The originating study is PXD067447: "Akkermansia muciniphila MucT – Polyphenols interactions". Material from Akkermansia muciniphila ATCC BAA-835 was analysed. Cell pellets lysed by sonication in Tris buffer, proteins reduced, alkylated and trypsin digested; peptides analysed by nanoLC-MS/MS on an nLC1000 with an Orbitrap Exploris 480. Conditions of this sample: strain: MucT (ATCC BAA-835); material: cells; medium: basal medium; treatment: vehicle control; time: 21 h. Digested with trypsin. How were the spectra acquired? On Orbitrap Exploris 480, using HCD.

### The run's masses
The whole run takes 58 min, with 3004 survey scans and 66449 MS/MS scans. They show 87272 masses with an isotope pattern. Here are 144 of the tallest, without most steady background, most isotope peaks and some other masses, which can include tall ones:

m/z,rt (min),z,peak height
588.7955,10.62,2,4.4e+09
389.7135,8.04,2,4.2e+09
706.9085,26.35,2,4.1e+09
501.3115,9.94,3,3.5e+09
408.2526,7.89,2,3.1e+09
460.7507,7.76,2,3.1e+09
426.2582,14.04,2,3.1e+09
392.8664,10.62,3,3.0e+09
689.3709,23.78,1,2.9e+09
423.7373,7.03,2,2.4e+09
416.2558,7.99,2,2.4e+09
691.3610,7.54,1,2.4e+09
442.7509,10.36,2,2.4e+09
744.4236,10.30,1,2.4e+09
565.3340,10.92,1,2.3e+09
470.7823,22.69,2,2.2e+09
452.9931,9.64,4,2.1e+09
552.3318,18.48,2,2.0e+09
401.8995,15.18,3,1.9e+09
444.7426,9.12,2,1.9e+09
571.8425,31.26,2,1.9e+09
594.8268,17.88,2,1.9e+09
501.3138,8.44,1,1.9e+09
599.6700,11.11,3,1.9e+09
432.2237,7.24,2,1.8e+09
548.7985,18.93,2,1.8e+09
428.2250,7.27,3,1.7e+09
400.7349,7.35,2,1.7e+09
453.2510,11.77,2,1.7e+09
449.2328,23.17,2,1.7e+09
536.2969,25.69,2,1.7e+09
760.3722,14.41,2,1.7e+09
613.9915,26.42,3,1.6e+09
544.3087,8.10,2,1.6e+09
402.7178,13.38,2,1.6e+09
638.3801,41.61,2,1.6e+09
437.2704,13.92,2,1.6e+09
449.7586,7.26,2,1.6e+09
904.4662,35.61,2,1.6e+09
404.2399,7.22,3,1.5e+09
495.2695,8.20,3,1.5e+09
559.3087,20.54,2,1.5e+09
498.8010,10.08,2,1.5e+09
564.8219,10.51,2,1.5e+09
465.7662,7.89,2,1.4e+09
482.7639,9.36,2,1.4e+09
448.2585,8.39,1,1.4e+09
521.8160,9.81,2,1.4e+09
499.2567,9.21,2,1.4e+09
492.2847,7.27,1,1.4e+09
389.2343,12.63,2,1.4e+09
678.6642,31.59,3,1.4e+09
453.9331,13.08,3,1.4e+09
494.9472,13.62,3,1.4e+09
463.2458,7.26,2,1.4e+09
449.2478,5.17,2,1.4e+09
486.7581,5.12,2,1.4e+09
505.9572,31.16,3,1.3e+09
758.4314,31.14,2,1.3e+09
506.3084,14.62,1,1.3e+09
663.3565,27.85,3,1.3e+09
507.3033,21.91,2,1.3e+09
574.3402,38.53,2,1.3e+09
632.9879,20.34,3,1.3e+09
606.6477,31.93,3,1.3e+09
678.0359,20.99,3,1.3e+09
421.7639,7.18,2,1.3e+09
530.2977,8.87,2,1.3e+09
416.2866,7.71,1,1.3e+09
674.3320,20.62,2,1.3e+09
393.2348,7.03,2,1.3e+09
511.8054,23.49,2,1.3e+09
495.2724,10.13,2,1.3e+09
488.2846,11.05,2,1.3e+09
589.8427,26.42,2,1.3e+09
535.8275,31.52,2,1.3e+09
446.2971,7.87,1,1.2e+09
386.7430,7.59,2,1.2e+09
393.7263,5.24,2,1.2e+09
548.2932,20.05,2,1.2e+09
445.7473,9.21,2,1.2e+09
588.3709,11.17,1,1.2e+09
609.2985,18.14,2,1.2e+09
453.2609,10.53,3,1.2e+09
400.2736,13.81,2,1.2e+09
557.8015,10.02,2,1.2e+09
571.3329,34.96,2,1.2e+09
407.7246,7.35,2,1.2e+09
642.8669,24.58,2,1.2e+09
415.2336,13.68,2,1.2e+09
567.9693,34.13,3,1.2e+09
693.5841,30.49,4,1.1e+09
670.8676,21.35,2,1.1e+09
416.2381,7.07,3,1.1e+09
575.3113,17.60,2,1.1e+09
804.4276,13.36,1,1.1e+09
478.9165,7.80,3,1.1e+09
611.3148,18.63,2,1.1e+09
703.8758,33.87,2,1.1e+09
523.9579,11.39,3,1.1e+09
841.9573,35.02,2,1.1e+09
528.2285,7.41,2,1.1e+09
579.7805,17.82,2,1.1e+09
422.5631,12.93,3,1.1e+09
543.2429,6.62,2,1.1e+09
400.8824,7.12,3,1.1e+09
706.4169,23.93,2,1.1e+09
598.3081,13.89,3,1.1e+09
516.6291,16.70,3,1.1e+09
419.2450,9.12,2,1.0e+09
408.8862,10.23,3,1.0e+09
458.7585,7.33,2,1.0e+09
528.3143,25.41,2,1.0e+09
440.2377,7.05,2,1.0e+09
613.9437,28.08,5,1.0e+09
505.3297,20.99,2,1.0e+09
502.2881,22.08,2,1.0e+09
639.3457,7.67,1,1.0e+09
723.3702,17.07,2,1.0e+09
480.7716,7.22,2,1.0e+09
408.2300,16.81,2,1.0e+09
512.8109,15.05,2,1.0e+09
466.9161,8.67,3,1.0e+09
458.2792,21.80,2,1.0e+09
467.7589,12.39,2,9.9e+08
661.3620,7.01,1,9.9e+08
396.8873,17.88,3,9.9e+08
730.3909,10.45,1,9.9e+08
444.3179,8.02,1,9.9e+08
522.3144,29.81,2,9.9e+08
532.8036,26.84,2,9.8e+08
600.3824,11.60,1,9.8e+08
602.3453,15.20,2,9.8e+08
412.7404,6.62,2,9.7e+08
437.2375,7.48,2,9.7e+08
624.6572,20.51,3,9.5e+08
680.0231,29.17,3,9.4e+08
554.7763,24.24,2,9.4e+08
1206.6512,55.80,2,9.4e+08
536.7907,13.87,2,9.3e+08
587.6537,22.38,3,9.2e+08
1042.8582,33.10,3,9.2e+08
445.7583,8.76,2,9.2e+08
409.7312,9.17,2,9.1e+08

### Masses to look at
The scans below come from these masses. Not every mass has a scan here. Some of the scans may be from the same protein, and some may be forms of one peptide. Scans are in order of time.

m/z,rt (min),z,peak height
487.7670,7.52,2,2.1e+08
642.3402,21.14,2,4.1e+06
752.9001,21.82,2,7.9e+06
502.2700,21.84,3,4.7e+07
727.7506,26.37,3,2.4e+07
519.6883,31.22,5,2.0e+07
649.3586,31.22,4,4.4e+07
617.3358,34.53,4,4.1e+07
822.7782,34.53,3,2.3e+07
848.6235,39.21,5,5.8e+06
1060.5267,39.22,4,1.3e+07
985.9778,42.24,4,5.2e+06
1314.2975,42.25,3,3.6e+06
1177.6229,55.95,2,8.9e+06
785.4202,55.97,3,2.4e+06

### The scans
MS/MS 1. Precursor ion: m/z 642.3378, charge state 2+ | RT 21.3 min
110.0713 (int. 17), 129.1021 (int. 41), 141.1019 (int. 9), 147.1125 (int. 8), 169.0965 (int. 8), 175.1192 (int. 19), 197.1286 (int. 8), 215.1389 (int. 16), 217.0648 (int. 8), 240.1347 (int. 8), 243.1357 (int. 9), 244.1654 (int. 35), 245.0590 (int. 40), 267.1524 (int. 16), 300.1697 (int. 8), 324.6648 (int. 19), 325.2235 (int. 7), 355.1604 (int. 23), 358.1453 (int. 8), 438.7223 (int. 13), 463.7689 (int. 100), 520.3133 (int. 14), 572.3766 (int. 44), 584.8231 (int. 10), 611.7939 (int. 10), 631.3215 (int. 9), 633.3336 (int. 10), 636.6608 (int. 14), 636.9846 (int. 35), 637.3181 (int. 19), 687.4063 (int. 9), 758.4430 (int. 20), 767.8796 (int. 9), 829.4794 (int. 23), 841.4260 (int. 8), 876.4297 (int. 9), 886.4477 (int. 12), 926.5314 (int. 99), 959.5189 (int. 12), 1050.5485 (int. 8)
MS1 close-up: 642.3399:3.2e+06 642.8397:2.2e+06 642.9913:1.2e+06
Top candidate: (+26.02)-CDLPAADPVKTK
Certainty: leaning
Protein: Translation initiation factor IF-2 (infB, B2UQQ3), if the peptide is right
Assignments: y1 +K = 147.1125, y5 = 572.3766, y6 +D = 687.4063, y7 +A = 758.4430, y8 +A = 829.4794, y9 +P = 926.5314, y9 2+ = 463.7689, y10 2+ +L = 520.3133, b2 +(+26.02)-CD = 245.0590, b3 +L = 358.1453, y1-H2O = 129.1021, a2 = 217.0648, prec-H2O 2+ = 633.3336, int. PA-CO = 141.1019, int. PA = 169.0965, int. PV = 197.1286, int. PAA = 240.1347, int. PVK = 325.2235, int. PAAD = 355.1604

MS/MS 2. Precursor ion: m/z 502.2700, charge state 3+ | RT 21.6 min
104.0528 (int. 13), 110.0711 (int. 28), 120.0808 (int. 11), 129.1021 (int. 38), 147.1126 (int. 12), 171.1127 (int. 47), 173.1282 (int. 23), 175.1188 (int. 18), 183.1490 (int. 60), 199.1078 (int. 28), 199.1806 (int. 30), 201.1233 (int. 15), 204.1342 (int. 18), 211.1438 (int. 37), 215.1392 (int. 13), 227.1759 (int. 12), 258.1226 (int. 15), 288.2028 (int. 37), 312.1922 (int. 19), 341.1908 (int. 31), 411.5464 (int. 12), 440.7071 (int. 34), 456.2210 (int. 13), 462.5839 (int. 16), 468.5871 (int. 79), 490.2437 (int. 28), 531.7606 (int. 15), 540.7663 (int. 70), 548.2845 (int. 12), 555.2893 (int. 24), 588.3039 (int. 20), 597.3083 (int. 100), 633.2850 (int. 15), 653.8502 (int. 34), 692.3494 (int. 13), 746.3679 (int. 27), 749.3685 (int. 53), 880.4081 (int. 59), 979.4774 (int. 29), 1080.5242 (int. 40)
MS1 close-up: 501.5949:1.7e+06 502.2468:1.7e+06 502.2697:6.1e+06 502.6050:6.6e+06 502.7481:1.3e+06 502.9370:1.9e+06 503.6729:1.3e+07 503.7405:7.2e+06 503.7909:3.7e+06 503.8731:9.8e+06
Top candidate: TPIITVMGHVDHGK
Certainty: confident
Protein: Translation initiation factor IF-2 (infB, B2UQQ3)
Assignments: y1 +K = 147.1126, y2 +G = 204.1342, y3 +H = 341.1908, y4 +D = 456.2210, y5 +V = 555.2893, y6 +H = 692.3494, y7 +G = 749.3685, y8 +M = 880.4081, y8 2+ = 440.7071, y9 +V = 979.4774, y9 2+ = 490.2437, y10 +T = 1080.5242, y10 2+ = 540.7663, y11 2+ +I = 597.3083, y12 2+ +I = 653.8502, y13 3+ +P = 468.5871, b2 +TP = 199.1078, b3 +I = 312.1922, y1-H2O = 129.1021, y10-H2O 2+ = 531.7606, y11-H2O 2+ = 588.3039, a2 = 171.1127, int. TV-CO = 173.1282, int. PI-CO = 183.1490, int. II-CO = 199.1806, int. TV = 201.1233, int. PI = 211.1438, int. IT = 215.1392, int. II = 227.1759, immonium M = 104.0528, immonium H = 110.0711

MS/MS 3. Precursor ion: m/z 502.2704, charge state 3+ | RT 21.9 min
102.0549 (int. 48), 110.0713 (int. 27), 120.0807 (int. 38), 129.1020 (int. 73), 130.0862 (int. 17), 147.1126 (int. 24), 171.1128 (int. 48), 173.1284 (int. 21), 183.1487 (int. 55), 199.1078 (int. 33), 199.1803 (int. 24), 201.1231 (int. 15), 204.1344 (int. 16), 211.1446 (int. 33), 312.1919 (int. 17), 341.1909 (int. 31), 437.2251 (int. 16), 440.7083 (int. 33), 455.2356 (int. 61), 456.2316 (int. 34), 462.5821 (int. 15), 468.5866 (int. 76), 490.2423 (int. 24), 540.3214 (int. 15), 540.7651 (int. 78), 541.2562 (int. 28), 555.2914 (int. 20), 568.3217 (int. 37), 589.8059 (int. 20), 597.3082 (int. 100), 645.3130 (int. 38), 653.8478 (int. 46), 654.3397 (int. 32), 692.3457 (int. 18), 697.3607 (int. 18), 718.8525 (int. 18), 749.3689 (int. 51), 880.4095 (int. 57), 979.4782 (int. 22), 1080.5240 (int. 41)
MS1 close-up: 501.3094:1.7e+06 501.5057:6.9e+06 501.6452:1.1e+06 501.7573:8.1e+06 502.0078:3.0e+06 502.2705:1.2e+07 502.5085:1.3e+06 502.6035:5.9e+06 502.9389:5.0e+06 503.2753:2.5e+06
The same precursor as scan 2 and at about the same time. Recurring here: that scan's y8 2+, y9, y9 2+, y10, y10 2+, y11 2+, y12 2+ and y13 3+.
Top candidate: TPIITVMGHVDHGK
Certainty: confident
Protein: Translation initiation factor IF-2 (infB, B2UQQ3)
Assignments: y1 +K = 147.1126, y2 +G = 204.1344, y3 +H = 341.1909, y5 +VD = 555.2914, y6 +H = 692.3457, y7 +G = 749.3689, y8 +M = 880.4095, y8 2+ = 440.7083, y9 +V = 979.4782, y9 2+ = 490.2423, y10 +T = 1080.5240, y10 2+ = 540.7651, y11 2+ +I = 597.3082, y12 2+ +I = 653.8478, y13 3+ +P = 468.5866, b2 +TP = 199.1078, b3 +I = 312.1919, y1-H2O = 129.1020, y1-NH3 = 130.0862, a2 = 171.1128, int. TV-CO = 173.1284, int. PI-CO = 183.1487, int. TV = 201.1231, int. PI = 211.1446, immonium H = 110.0713

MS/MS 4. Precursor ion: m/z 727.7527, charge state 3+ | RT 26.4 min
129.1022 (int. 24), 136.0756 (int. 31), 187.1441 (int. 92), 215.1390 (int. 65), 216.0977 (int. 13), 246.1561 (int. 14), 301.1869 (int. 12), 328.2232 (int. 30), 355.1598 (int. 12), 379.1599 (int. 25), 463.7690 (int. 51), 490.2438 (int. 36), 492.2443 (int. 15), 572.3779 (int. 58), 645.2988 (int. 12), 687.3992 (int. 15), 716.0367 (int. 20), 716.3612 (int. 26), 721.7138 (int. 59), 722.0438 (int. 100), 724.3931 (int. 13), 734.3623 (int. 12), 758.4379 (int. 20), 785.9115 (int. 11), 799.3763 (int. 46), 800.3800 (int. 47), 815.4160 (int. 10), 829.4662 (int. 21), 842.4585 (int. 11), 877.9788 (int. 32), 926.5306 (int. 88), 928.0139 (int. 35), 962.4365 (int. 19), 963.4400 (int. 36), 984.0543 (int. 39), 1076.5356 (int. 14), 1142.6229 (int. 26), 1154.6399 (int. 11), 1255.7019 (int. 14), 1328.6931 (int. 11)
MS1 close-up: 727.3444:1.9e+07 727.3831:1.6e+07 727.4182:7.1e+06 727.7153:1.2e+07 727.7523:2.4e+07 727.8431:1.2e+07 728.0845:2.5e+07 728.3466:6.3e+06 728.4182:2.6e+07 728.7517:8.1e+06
Top candidate: TIIVAINKC(+71.04)DLPAADPVKTK
Certainty: fairly confident
Protein: Translation initiation factor IF-2 (infB, B2UQQ3)
Assignments: y5 = 572.3779, y6 +D = 687.3992, y7 +A = 758.4379, y9 +PA = 926.5306, y9 2+ = 463.7690, y11 +DL = 1154.6399, y12 +C(+71.04) = 1328.6931, y14 2+ +NK = 785.9115, y15 2+ +I = 842.4585, y16 2+ +A = 877.9788, y18 2+ +IV = 984.0543, b2 +TI = 215.1390, b3 +I = 328.2232, b10 = 1142.6229, b11 +L = 1255.7019, y1-H2O = 129.1022, a2 = 187.1441, int. PAAD = 355.1598

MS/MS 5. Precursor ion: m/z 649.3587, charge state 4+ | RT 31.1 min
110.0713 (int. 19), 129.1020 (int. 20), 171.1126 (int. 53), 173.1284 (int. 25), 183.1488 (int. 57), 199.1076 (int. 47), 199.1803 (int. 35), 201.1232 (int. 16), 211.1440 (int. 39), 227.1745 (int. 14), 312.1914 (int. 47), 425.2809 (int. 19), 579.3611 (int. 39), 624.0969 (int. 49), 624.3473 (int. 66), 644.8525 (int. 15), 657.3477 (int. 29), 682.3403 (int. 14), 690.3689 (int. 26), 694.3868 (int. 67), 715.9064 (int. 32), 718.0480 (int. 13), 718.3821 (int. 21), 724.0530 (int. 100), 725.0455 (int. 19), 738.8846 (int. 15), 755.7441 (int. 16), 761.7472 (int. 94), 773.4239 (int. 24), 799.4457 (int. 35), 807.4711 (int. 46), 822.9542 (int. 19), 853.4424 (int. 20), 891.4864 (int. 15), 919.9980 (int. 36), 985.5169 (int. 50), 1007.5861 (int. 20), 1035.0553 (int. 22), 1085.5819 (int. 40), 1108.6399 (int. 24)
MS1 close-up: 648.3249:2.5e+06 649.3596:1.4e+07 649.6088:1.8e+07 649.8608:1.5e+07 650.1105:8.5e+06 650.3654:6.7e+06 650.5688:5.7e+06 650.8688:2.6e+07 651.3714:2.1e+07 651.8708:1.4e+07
Compared with scan 3, this peptide measures about 1089.62 Da heavier. Recurring here: scan 3's b2 and b3. Shifted by that mass, divided by the ion's charge: that scan's y8 2+ to 985.5169 (y17 2+ here), y9 2+ to 1035.0553 (y18 2+ here), y10 2+ to 1085.5819 (y19 2+ here).
Top candidate: TPIITVMGHVDHGKTSLLDYIRK
Certainty: confident
Protein: Translation initiation factor IF-2 (infB, B2UQQ3)
Assignments: y4 = 579.3611, y5 +D = 694.3868, y6 +L = 807.4711, y8 +SL = 1007.5861, y9 +T = 1108.6399, y12 2+ +HGK = 715.9064, y13 2+ +D = 773.4239, y14 2+ +V = 822.9542, y15 2+ +H = 891.4864, y16 2+ +G = 919.9980, y17 2+ +M = 985.5169, y17 3+ = 657.3477, y18 2+ +V = 1035.0553, y18 3+ = 690.3689, y19 2+ +T = 1085.5819, y19 3+ = 724.0530, y20 3+ +I = 761.7472, y21 3+ +I = 799.4457, y22 4+ +P = 624.0969, b2 +TP = 199.1076, b3 +I = 312.1914, b4 +I = 425.2809, y1-H2O = 129.1020, a2 = 171.1126, prec-H2O 4+ = 644.8525, int. TV-CO = 173.1284, int. PI-CO = 183.1488, int. II-CO = 199.1803, int. TV = 201.1232, int. PI = 211.1440, int. II = 227.1745, immonium H = 110.0713, y22 4+ isotope = 624.3473

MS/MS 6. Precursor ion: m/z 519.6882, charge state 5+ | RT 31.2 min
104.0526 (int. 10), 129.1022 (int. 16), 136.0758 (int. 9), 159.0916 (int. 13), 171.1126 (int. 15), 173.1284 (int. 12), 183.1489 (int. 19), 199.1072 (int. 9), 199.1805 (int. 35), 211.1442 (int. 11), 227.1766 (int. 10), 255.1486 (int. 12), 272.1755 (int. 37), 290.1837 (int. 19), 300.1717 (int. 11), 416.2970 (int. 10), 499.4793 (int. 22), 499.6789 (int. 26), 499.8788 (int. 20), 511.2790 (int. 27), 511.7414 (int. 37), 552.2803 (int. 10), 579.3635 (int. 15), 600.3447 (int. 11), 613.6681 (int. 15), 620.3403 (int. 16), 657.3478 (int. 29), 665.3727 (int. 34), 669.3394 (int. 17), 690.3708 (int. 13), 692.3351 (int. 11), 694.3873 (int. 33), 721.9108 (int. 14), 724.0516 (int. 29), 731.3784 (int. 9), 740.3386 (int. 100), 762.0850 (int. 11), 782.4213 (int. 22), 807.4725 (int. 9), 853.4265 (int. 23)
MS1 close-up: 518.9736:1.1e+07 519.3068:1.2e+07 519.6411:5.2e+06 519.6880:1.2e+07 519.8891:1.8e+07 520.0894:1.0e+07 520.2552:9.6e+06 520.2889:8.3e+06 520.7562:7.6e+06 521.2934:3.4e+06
Same neutral mass as scan 5, in a different charge state and at about the same time. Recurring here: that scan's b2, y4, y5, y6, y17 3+, y18 3+ and y19 3+.
Top candidate: TPIITVMGHVDHGKTSLLDYIRK
Certainty: fairly confident
Protein: Translation initiation factor IF-2 (infB, B2UQQ3)
Assignments: y3 +IRK = 416.2970, y4 +Y = 579.3635, y4 2+ = 290.1837, y5 +D = 694.3873, y6 +L = 807.4725, y16 3+ = 613.6681, y17 3+ +M = 657.3478, y18 3+ +V = 690.3708, y19 3+ +T = 724.0516, y22 5+ +PII = 499.4793, b2 +TP = 199.1072, y1-H2O = 129.1022, a2 = 171.1126, immonium M = 104.0526, immonium Y = 136.0758, y22 5+ isotope = 499.6789, y22 5+ 2nd isotope = 499.8788

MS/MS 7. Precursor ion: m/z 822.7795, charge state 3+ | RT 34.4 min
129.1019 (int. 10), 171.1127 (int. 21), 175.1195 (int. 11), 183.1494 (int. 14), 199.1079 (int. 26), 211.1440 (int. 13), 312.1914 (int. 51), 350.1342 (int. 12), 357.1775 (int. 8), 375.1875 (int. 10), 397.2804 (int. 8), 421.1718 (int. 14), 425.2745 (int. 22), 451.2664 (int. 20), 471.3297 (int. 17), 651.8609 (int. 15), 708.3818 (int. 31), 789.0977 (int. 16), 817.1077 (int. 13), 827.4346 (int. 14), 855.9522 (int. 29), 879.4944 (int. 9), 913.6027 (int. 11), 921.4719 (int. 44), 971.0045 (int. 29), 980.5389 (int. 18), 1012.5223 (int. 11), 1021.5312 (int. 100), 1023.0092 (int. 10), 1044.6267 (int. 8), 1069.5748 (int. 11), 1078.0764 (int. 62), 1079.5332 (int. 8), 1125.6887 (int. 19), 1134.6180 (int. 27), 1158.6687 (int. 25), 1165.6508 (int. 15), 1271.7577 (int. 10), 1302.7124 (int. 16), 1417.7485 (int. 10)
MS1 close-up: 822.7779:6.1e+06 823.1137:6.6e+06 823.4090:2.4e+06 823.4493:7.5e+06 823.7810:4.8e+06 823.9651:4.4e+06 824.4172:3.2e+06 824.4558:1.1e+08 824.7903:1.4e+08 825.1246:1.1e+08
Relative to scan 5, this peptide measures about 128.09 Da lighter. Recurring here: scan 5's b2, b3 and b4. Moved by the same mass, divided by the ion's charge: scan 5's y4 to 451.2664 (y3 here), y8 to 879.4944 (y7 here), y9 to 980.5389 (y8 here), y12 2+ to 651.8609 (y11 2+ here), y15 2+ to 827.4346 (y14 2+ here).
Top candidate: TPIITVMGHVDHGKTSLLDYIR
Certainty: confident
Protein: Translation initiation factor IF-2 (infB, B2UQQ3)
Assignments: y1 +R = 175.1195, y3 +YI = 451.2664, y7 = 879.4944, y8 +T = 980.5389, y10 +GK = 1165.6508, y11 +H = 1302.7124, y11 2+ = 651.8609, y12 +D = 1417.7485, y14 2+ +HV = 827.4346, y15 2+ +G = 855.9522, y16 2+ +M = 921.4719, y17 2+ +V = 971.0045, y18 2+ +T = 1021.5312, y19 2+ +I = 1078.0764, y20 2+ +I = 1134.6180, y21 3+ +P = 789.0977, b2 +TP = 199.1079, b3 +I = 312.1914, b4 +I = 425.2745, y18-H2O 2+ = 1012.5223, y19-NH3 2+ = 1069.5748, a2 = 171.1127, a4 = 397.2804, prec-NH3 3+ = 817.1077, int. PI-CO = 183.1494, int. PI = 211.1440
Apparently also in the isolation window: DYAAVAELDIIPVKK (2+, m/z 822.97): b3 = 350.1342, b4 = 421.1718, y4 = 471.3297, y10 = 1125.6887

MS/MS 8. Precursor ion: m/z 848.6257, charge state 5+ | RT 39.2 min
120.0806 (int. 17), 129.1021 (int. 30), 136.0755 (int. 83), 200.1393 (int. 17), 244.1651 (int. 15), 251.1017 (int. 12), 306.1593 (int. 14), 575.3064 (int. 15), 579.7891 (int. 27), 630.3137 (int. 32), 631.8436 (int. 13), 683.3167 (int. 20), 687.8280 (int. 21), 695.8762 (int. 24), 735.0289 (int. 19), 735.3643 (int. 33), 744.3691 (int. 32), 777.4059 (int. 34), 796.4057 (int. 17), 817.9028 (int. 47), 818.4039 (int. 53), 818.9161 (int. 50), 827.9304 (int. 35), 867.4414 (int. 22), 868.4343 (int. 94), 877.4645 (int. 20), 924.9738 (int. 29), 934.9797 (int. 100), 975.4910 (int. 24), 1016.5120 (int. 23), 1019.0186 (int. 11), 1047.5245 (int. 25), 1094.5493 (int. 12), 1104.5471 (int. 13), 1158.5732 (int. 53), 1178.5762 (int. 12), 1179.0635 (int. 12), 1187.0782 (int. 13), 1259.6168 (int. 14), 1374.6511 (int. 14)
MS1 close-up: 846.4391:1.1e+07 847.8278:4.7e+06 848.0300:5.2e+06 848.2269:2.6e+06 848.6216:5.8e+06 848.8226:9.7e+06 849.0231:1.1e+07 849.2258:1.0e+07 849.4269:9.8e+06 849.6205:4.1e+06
Top candidate: VAKGEAGGITQHIGAYTVDYNGSTLTFLDTPGHAIFTEMR
Certainty: confident
Protein: Translation initiation factor IF-2 (infB, B2UQQ3)
Assignments: y2 +MR = 306.1593, y5 +FTE = 683.3167, y6 +I = 796.4057, y7 +A = 867.4414, y10 +PGH = 1158.5732, y10 2+ = 579.7891, y11 +T = 1259.6168, y11 2+ = 630.3137, y12 +D = 1374.6511, y12 2+ = 687.8280, y13 2+ +L = 744.3691, y14 2+ +F = 817.9028, y15 2+ +T = 868.4343, y16 2+ +L = 924.9738, y17 2+ +T = 975.4910, y18 2+ +S = 1019.0186, y19 2+ +G = 1047.5245, y20 2+ +N = 1104.5471, b12 2+ = 575.3064, b13 2+ +I = 631.8436, b15 2+ +GA = 695.8762, b16 2+ +Y = 777.4059, b17 2+ +T = 827.9304, b18 2+ +V = 877.4645, b19 2+ +D = 934.9797, b20 2+ +Y = 1016.5120, b22 3+ +NG = 735.0289, y13-H2O 2+ = 735.3643, b17-H2O 2+ = 818.9161, b24-H2O 2+ = 1187.0782, int. AK = 200.1393, immonium F = 120.0806, immonium Y = 136.0755, y14 2+ isotope = 818.4039

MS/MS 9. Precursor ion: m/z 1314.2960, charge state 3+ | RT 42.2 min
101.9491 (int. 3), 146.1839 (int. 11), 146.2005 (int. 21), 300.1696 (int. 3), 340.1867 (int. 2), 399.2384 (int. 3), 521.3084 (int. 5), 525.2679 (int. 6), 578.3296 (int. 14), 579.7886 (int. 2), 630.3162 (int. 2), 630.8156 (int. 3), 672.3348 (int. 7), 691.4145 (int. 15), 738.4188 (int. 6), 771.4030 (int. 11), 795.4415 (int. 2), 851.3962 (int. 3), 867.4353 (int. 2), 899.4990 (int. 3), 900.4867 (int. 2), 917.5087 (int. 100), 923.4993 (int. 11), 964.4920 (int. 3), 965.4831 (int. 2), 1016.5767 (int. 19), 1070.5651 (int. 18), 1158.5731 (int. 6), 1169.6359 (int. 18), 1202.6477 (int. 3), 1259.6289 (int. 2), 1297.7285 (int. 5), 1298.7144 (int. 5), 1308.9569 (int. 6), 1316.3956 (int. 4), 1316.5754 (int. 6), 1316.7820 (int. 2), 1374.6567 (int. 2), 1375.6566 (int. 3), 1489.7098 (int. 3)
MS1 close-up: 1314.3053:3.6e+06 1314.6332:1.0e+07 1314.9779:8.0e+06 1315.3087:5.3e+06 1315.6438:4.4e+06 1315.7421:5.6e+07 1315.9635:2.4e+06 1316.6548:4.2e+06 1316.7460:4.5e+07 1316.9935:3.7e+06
Against scan 8, the neutral mass is about 298.23 Da lighter. Recurring here: scan 8's y7, y10, y10 2+, y11, y11 2+ and y12.
Top candidate: GEAGGITQHIGAYTVDYNGSTLTFLDTPGHAIFTEMR
Certainty: tentative
Protein: Translation initiation factor IF-2 (infB, B2UQQ3), if the peptide is right
Assignments: y7 = 867.4353, y10 +PGH = 1158.5731, y10 2+ = 579.7886, y11 +T = 1259.6289, y11 2+ = 630.3162, y12 +D = 1374.6567, b9 = 851.3962, b10 +I = 964.4920, y11 2+ isotope = 630.8156, y12 isotope = 1375.6566

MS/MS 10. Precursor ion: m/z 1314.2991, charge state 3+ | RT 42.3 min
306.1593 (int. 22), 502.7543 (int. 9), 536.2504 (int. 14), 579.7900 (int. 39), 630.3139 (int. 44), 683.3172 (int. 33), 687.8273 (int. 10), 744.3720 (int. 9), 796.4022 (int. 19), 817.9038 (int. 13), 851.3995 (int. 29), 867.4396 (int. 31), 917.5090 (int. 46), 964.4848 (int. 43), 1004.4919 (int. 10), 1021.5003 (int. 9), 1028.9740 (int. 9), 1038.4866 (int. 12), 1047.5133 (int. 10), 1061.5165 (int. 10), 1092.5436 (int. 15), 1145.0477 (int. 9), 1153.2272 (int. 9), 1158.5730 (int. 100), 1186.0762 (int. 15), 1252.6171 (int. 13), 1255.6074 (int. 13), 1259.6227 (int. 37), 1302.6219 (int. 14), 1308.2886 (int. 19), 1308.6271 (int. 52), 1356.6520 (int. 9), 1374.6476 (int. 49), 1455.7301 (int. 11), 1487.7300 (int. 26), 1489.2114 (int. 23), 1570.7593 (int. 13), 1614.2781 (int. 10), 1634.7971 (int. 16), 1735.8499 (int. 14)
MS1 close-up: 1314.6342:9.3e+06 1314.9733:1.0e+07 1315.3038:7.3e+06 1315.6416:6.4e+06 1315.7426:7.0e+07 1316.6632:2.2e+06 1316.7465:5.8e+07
Against scan 8, this peptide measures about 298.22 Da lighter. The peaks in common include scan 8's y10 2+, y11, y11 2+, y12, y12 2+, y13 2+, y14 2+ and y19 2+.
Top candidate: GEAGGITQHIGAYTVDYNGSTLTFLDTPGHAIFTEMR
Certainty: confident
Protein: Translation initiation factor IF-2 (infB, B2UQQ3)
Assignments: y2 +MR = 306.1593, y4 +TE = 536.2504, y5 +F = 683.3172, y6 +I = 796.4022, y7 +A = 867.4396, y8 +H = 1004.4919, y8 2+ = 502.7543, y9 +G = 1061.5165, y10 +P = 1158.5730, y10 2+ = 579.7900, y11 +T = 1259.6227, y11 2+ = 630.3139, y12 +D = 1374.6476, y12 2+ = 687.8273, y13 +L = 1487.7300, y13 2+ = 744.3720, y14 +F = 1634.7971, y14 2+ = 817.9038, y15 +T = 1735.8499, y19 2+ = 1047.5133, y21 2+ +YN = 1186.0762, y27 2+ = 1489.2114, y29 2+ +HI = 1614.2781, b9 = 851.3995, b10 +I = 964.4848, b11 +G = 1021.5003, b12 +A = 1092.5436, b13 +Y = 1255.6074, b14 +T = 1356.6520, b15 +V = 1455.7301, b16 +D = 1570.7593, b23-H2O 2+ = 1145.0477, prec-H2O 3+ = 1308.2886, prec-NH3 3+ = 1308.6271

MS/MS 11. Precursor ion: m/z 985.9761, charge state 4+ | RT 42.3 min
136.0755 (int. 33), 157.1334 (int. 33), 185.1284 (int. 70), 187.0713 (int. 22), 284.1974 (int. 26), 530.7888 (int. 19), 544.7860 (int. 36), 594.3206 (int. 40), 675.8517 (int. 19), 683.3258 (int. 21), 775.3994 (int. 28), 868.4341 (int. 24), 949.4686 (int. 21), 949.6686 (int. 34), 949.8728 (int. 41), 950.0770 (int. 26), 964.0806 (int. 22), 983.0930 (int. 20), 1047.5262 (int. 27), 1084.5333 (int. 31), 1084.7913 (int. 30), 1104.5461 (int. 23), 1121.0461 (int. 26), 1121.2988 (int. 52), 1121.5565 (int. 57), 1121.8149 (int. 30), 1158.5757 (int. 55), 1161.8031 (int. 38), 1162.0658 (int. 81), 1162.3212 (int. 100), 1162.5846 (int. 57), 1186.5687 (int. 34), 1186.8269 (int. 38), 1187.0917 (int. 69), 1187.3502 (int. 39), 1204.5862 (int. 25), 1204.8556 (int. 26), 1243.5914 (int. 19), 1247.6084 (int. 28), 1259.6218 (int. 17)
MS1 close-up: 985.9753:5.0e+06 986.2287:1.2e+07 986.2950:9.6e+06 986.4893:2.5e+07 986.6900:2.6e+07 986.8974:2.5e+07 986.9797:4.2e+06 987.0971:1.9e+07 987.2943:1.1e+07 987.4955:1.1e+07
The same neutral mass as scan 10, at another charge and at about the same time. Recurring here: scan 10's y5, y10, y11 and y19 2+.
Top candidate: GEAGGITQHIGAYTVDYNGSTLTFLDTPGHAIFTEMR
Certainty: tentative
Protein: Translation initiation factor IF-2 (infB, B2UQQ3), if the peptide is right
Assignments: y5 = 683.3258, y10 = 1158.5757, y11 +T = 1259.6218, y15 2+ = 868.4341, y19 2+ = 1047.5262, y20 2+ +N = 1104.5461, y22 2+ +DY = 1243.5914, b2 +GE = 187.0713, immonium Y = 136.0755

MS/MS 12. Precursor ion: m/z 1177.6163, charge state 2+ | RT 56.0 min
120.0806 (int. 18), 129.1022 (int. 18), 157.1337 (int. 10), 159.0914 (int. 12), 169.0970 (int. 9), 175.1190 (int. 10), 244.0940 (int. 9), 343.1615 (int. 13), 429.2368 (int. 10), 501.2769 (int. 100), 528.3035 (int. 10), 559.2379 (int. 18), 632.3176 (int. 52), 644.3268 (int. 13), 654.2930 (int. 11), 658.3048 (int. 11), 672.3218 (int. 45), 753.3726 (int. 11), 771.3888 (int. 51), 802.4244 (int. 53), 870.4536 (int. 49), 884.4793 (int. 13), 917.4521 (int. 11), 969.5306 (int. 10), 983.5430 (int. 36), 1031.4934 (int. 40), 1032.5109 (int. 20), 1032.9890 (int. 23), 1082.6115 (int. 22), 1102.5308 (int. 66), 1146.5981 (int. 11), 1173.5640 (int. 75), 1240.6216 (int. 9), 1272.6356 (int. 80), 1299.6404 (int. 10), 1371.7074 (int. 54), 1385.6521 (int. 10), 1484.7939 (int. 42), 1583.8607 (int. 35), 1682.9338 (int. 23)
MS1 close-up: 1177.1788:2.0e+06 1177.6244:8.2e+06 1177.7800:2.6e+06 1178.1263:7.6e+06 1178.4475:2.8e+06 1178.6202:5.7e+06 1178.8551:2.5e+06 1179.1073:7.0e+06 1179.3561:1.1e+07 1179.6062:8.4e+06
Top candidate: GADVTDIVVLVVAANDGIMPQTR
Certainty: fairly confident
Protein: Translation initiation factor IF-2 (infB, B2UQQ3)
Assignments: y1 +R = 175.1190, y4 +PQT = 501.2769, y5 +M = 632.3176, y7 +GI = 802.4244, y8 +D = 917.4521, y9 +N = 1031.4934, y10 +A = 1102.5308, y11 +A = 1173.5640, y12 +V = 1272.6356, y13 +V = 1371.7074, y14 +L = 1484.7939, y15 +V = 1583.8607, y16 +V = 1682.9338, b3 +GAD = 244.0940, b4 +V = 343.1615, b6 +TD = 559.2379, b7 +I = 672.3218, b8 +V = 771.3888, b9 +V = 870.4536, b10 +L = 983.5430, b11 +V = 1082.6115, b8-H2O = 753.3726, a7 = 644.3268, int. VTDI = 429.2368

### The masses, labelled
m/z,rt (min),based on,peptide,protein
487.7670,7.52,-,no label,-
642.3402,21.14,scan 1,(+26.02)-CDLPAADPVKTK (uncertain),"infB, if the peptide is right"
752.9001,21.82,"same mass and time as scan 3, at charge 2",TPIITVMGHVDHGK,infB
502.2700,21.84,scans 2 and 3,TPIITVMGHVDHGK,infB
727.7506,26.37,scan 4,TIIVAINKC(+71.04)DLPAADPVKTK,infB
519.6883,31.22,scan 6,TPIITVMGHVDHGKTSLLDYIRK,infB
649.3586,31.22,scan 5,TPIITVMGHVDHGKTSLLDYIRK,infB
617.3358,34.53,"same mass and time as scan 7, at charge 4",TPIITVMGHVDHGKTSLLDYIR,infB
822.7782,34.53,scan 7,TPIITVMGHVDHGKTSLLDYIR,infB
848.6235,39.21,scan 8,VAKGEAGGITQHIGAYTVDYNGSTLTFLDTPGHAIFTEMR,infB
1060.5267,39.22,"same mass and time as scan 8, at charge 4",VAKGEAGGITQHIGAYTVDYNGSTLTFLDTPGHAIFTEMR,infB
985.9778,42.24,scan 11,GEAGGITQHIGAYTVDYNGSTLTFLDTPGHAIFTEMR (uncertain),"infB, if the peptide is right"
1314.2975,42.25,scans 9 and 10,GEAGGITQHIGAYTVDYNGSTLTFLDTPGHAIFTEMR,infB
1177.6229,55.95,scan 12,GADVTDIVVLVVAANDGIMPQTR,infB
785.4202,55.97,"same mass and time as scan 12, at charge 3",GADVTDIVVLVVAANDGIMPQTR,infB

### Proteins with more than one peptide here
- Scans 2, 3, 4, 5, 6, 7, 8, 10 and 12: 7 peptides of Translation initiation factor IF-2 (infB, B2UQQ3). These scans cover residues 185-207, 210-249, 252-274 and 286-305 of its 683 residues. Scans 1, 9 and 11 may belong here too.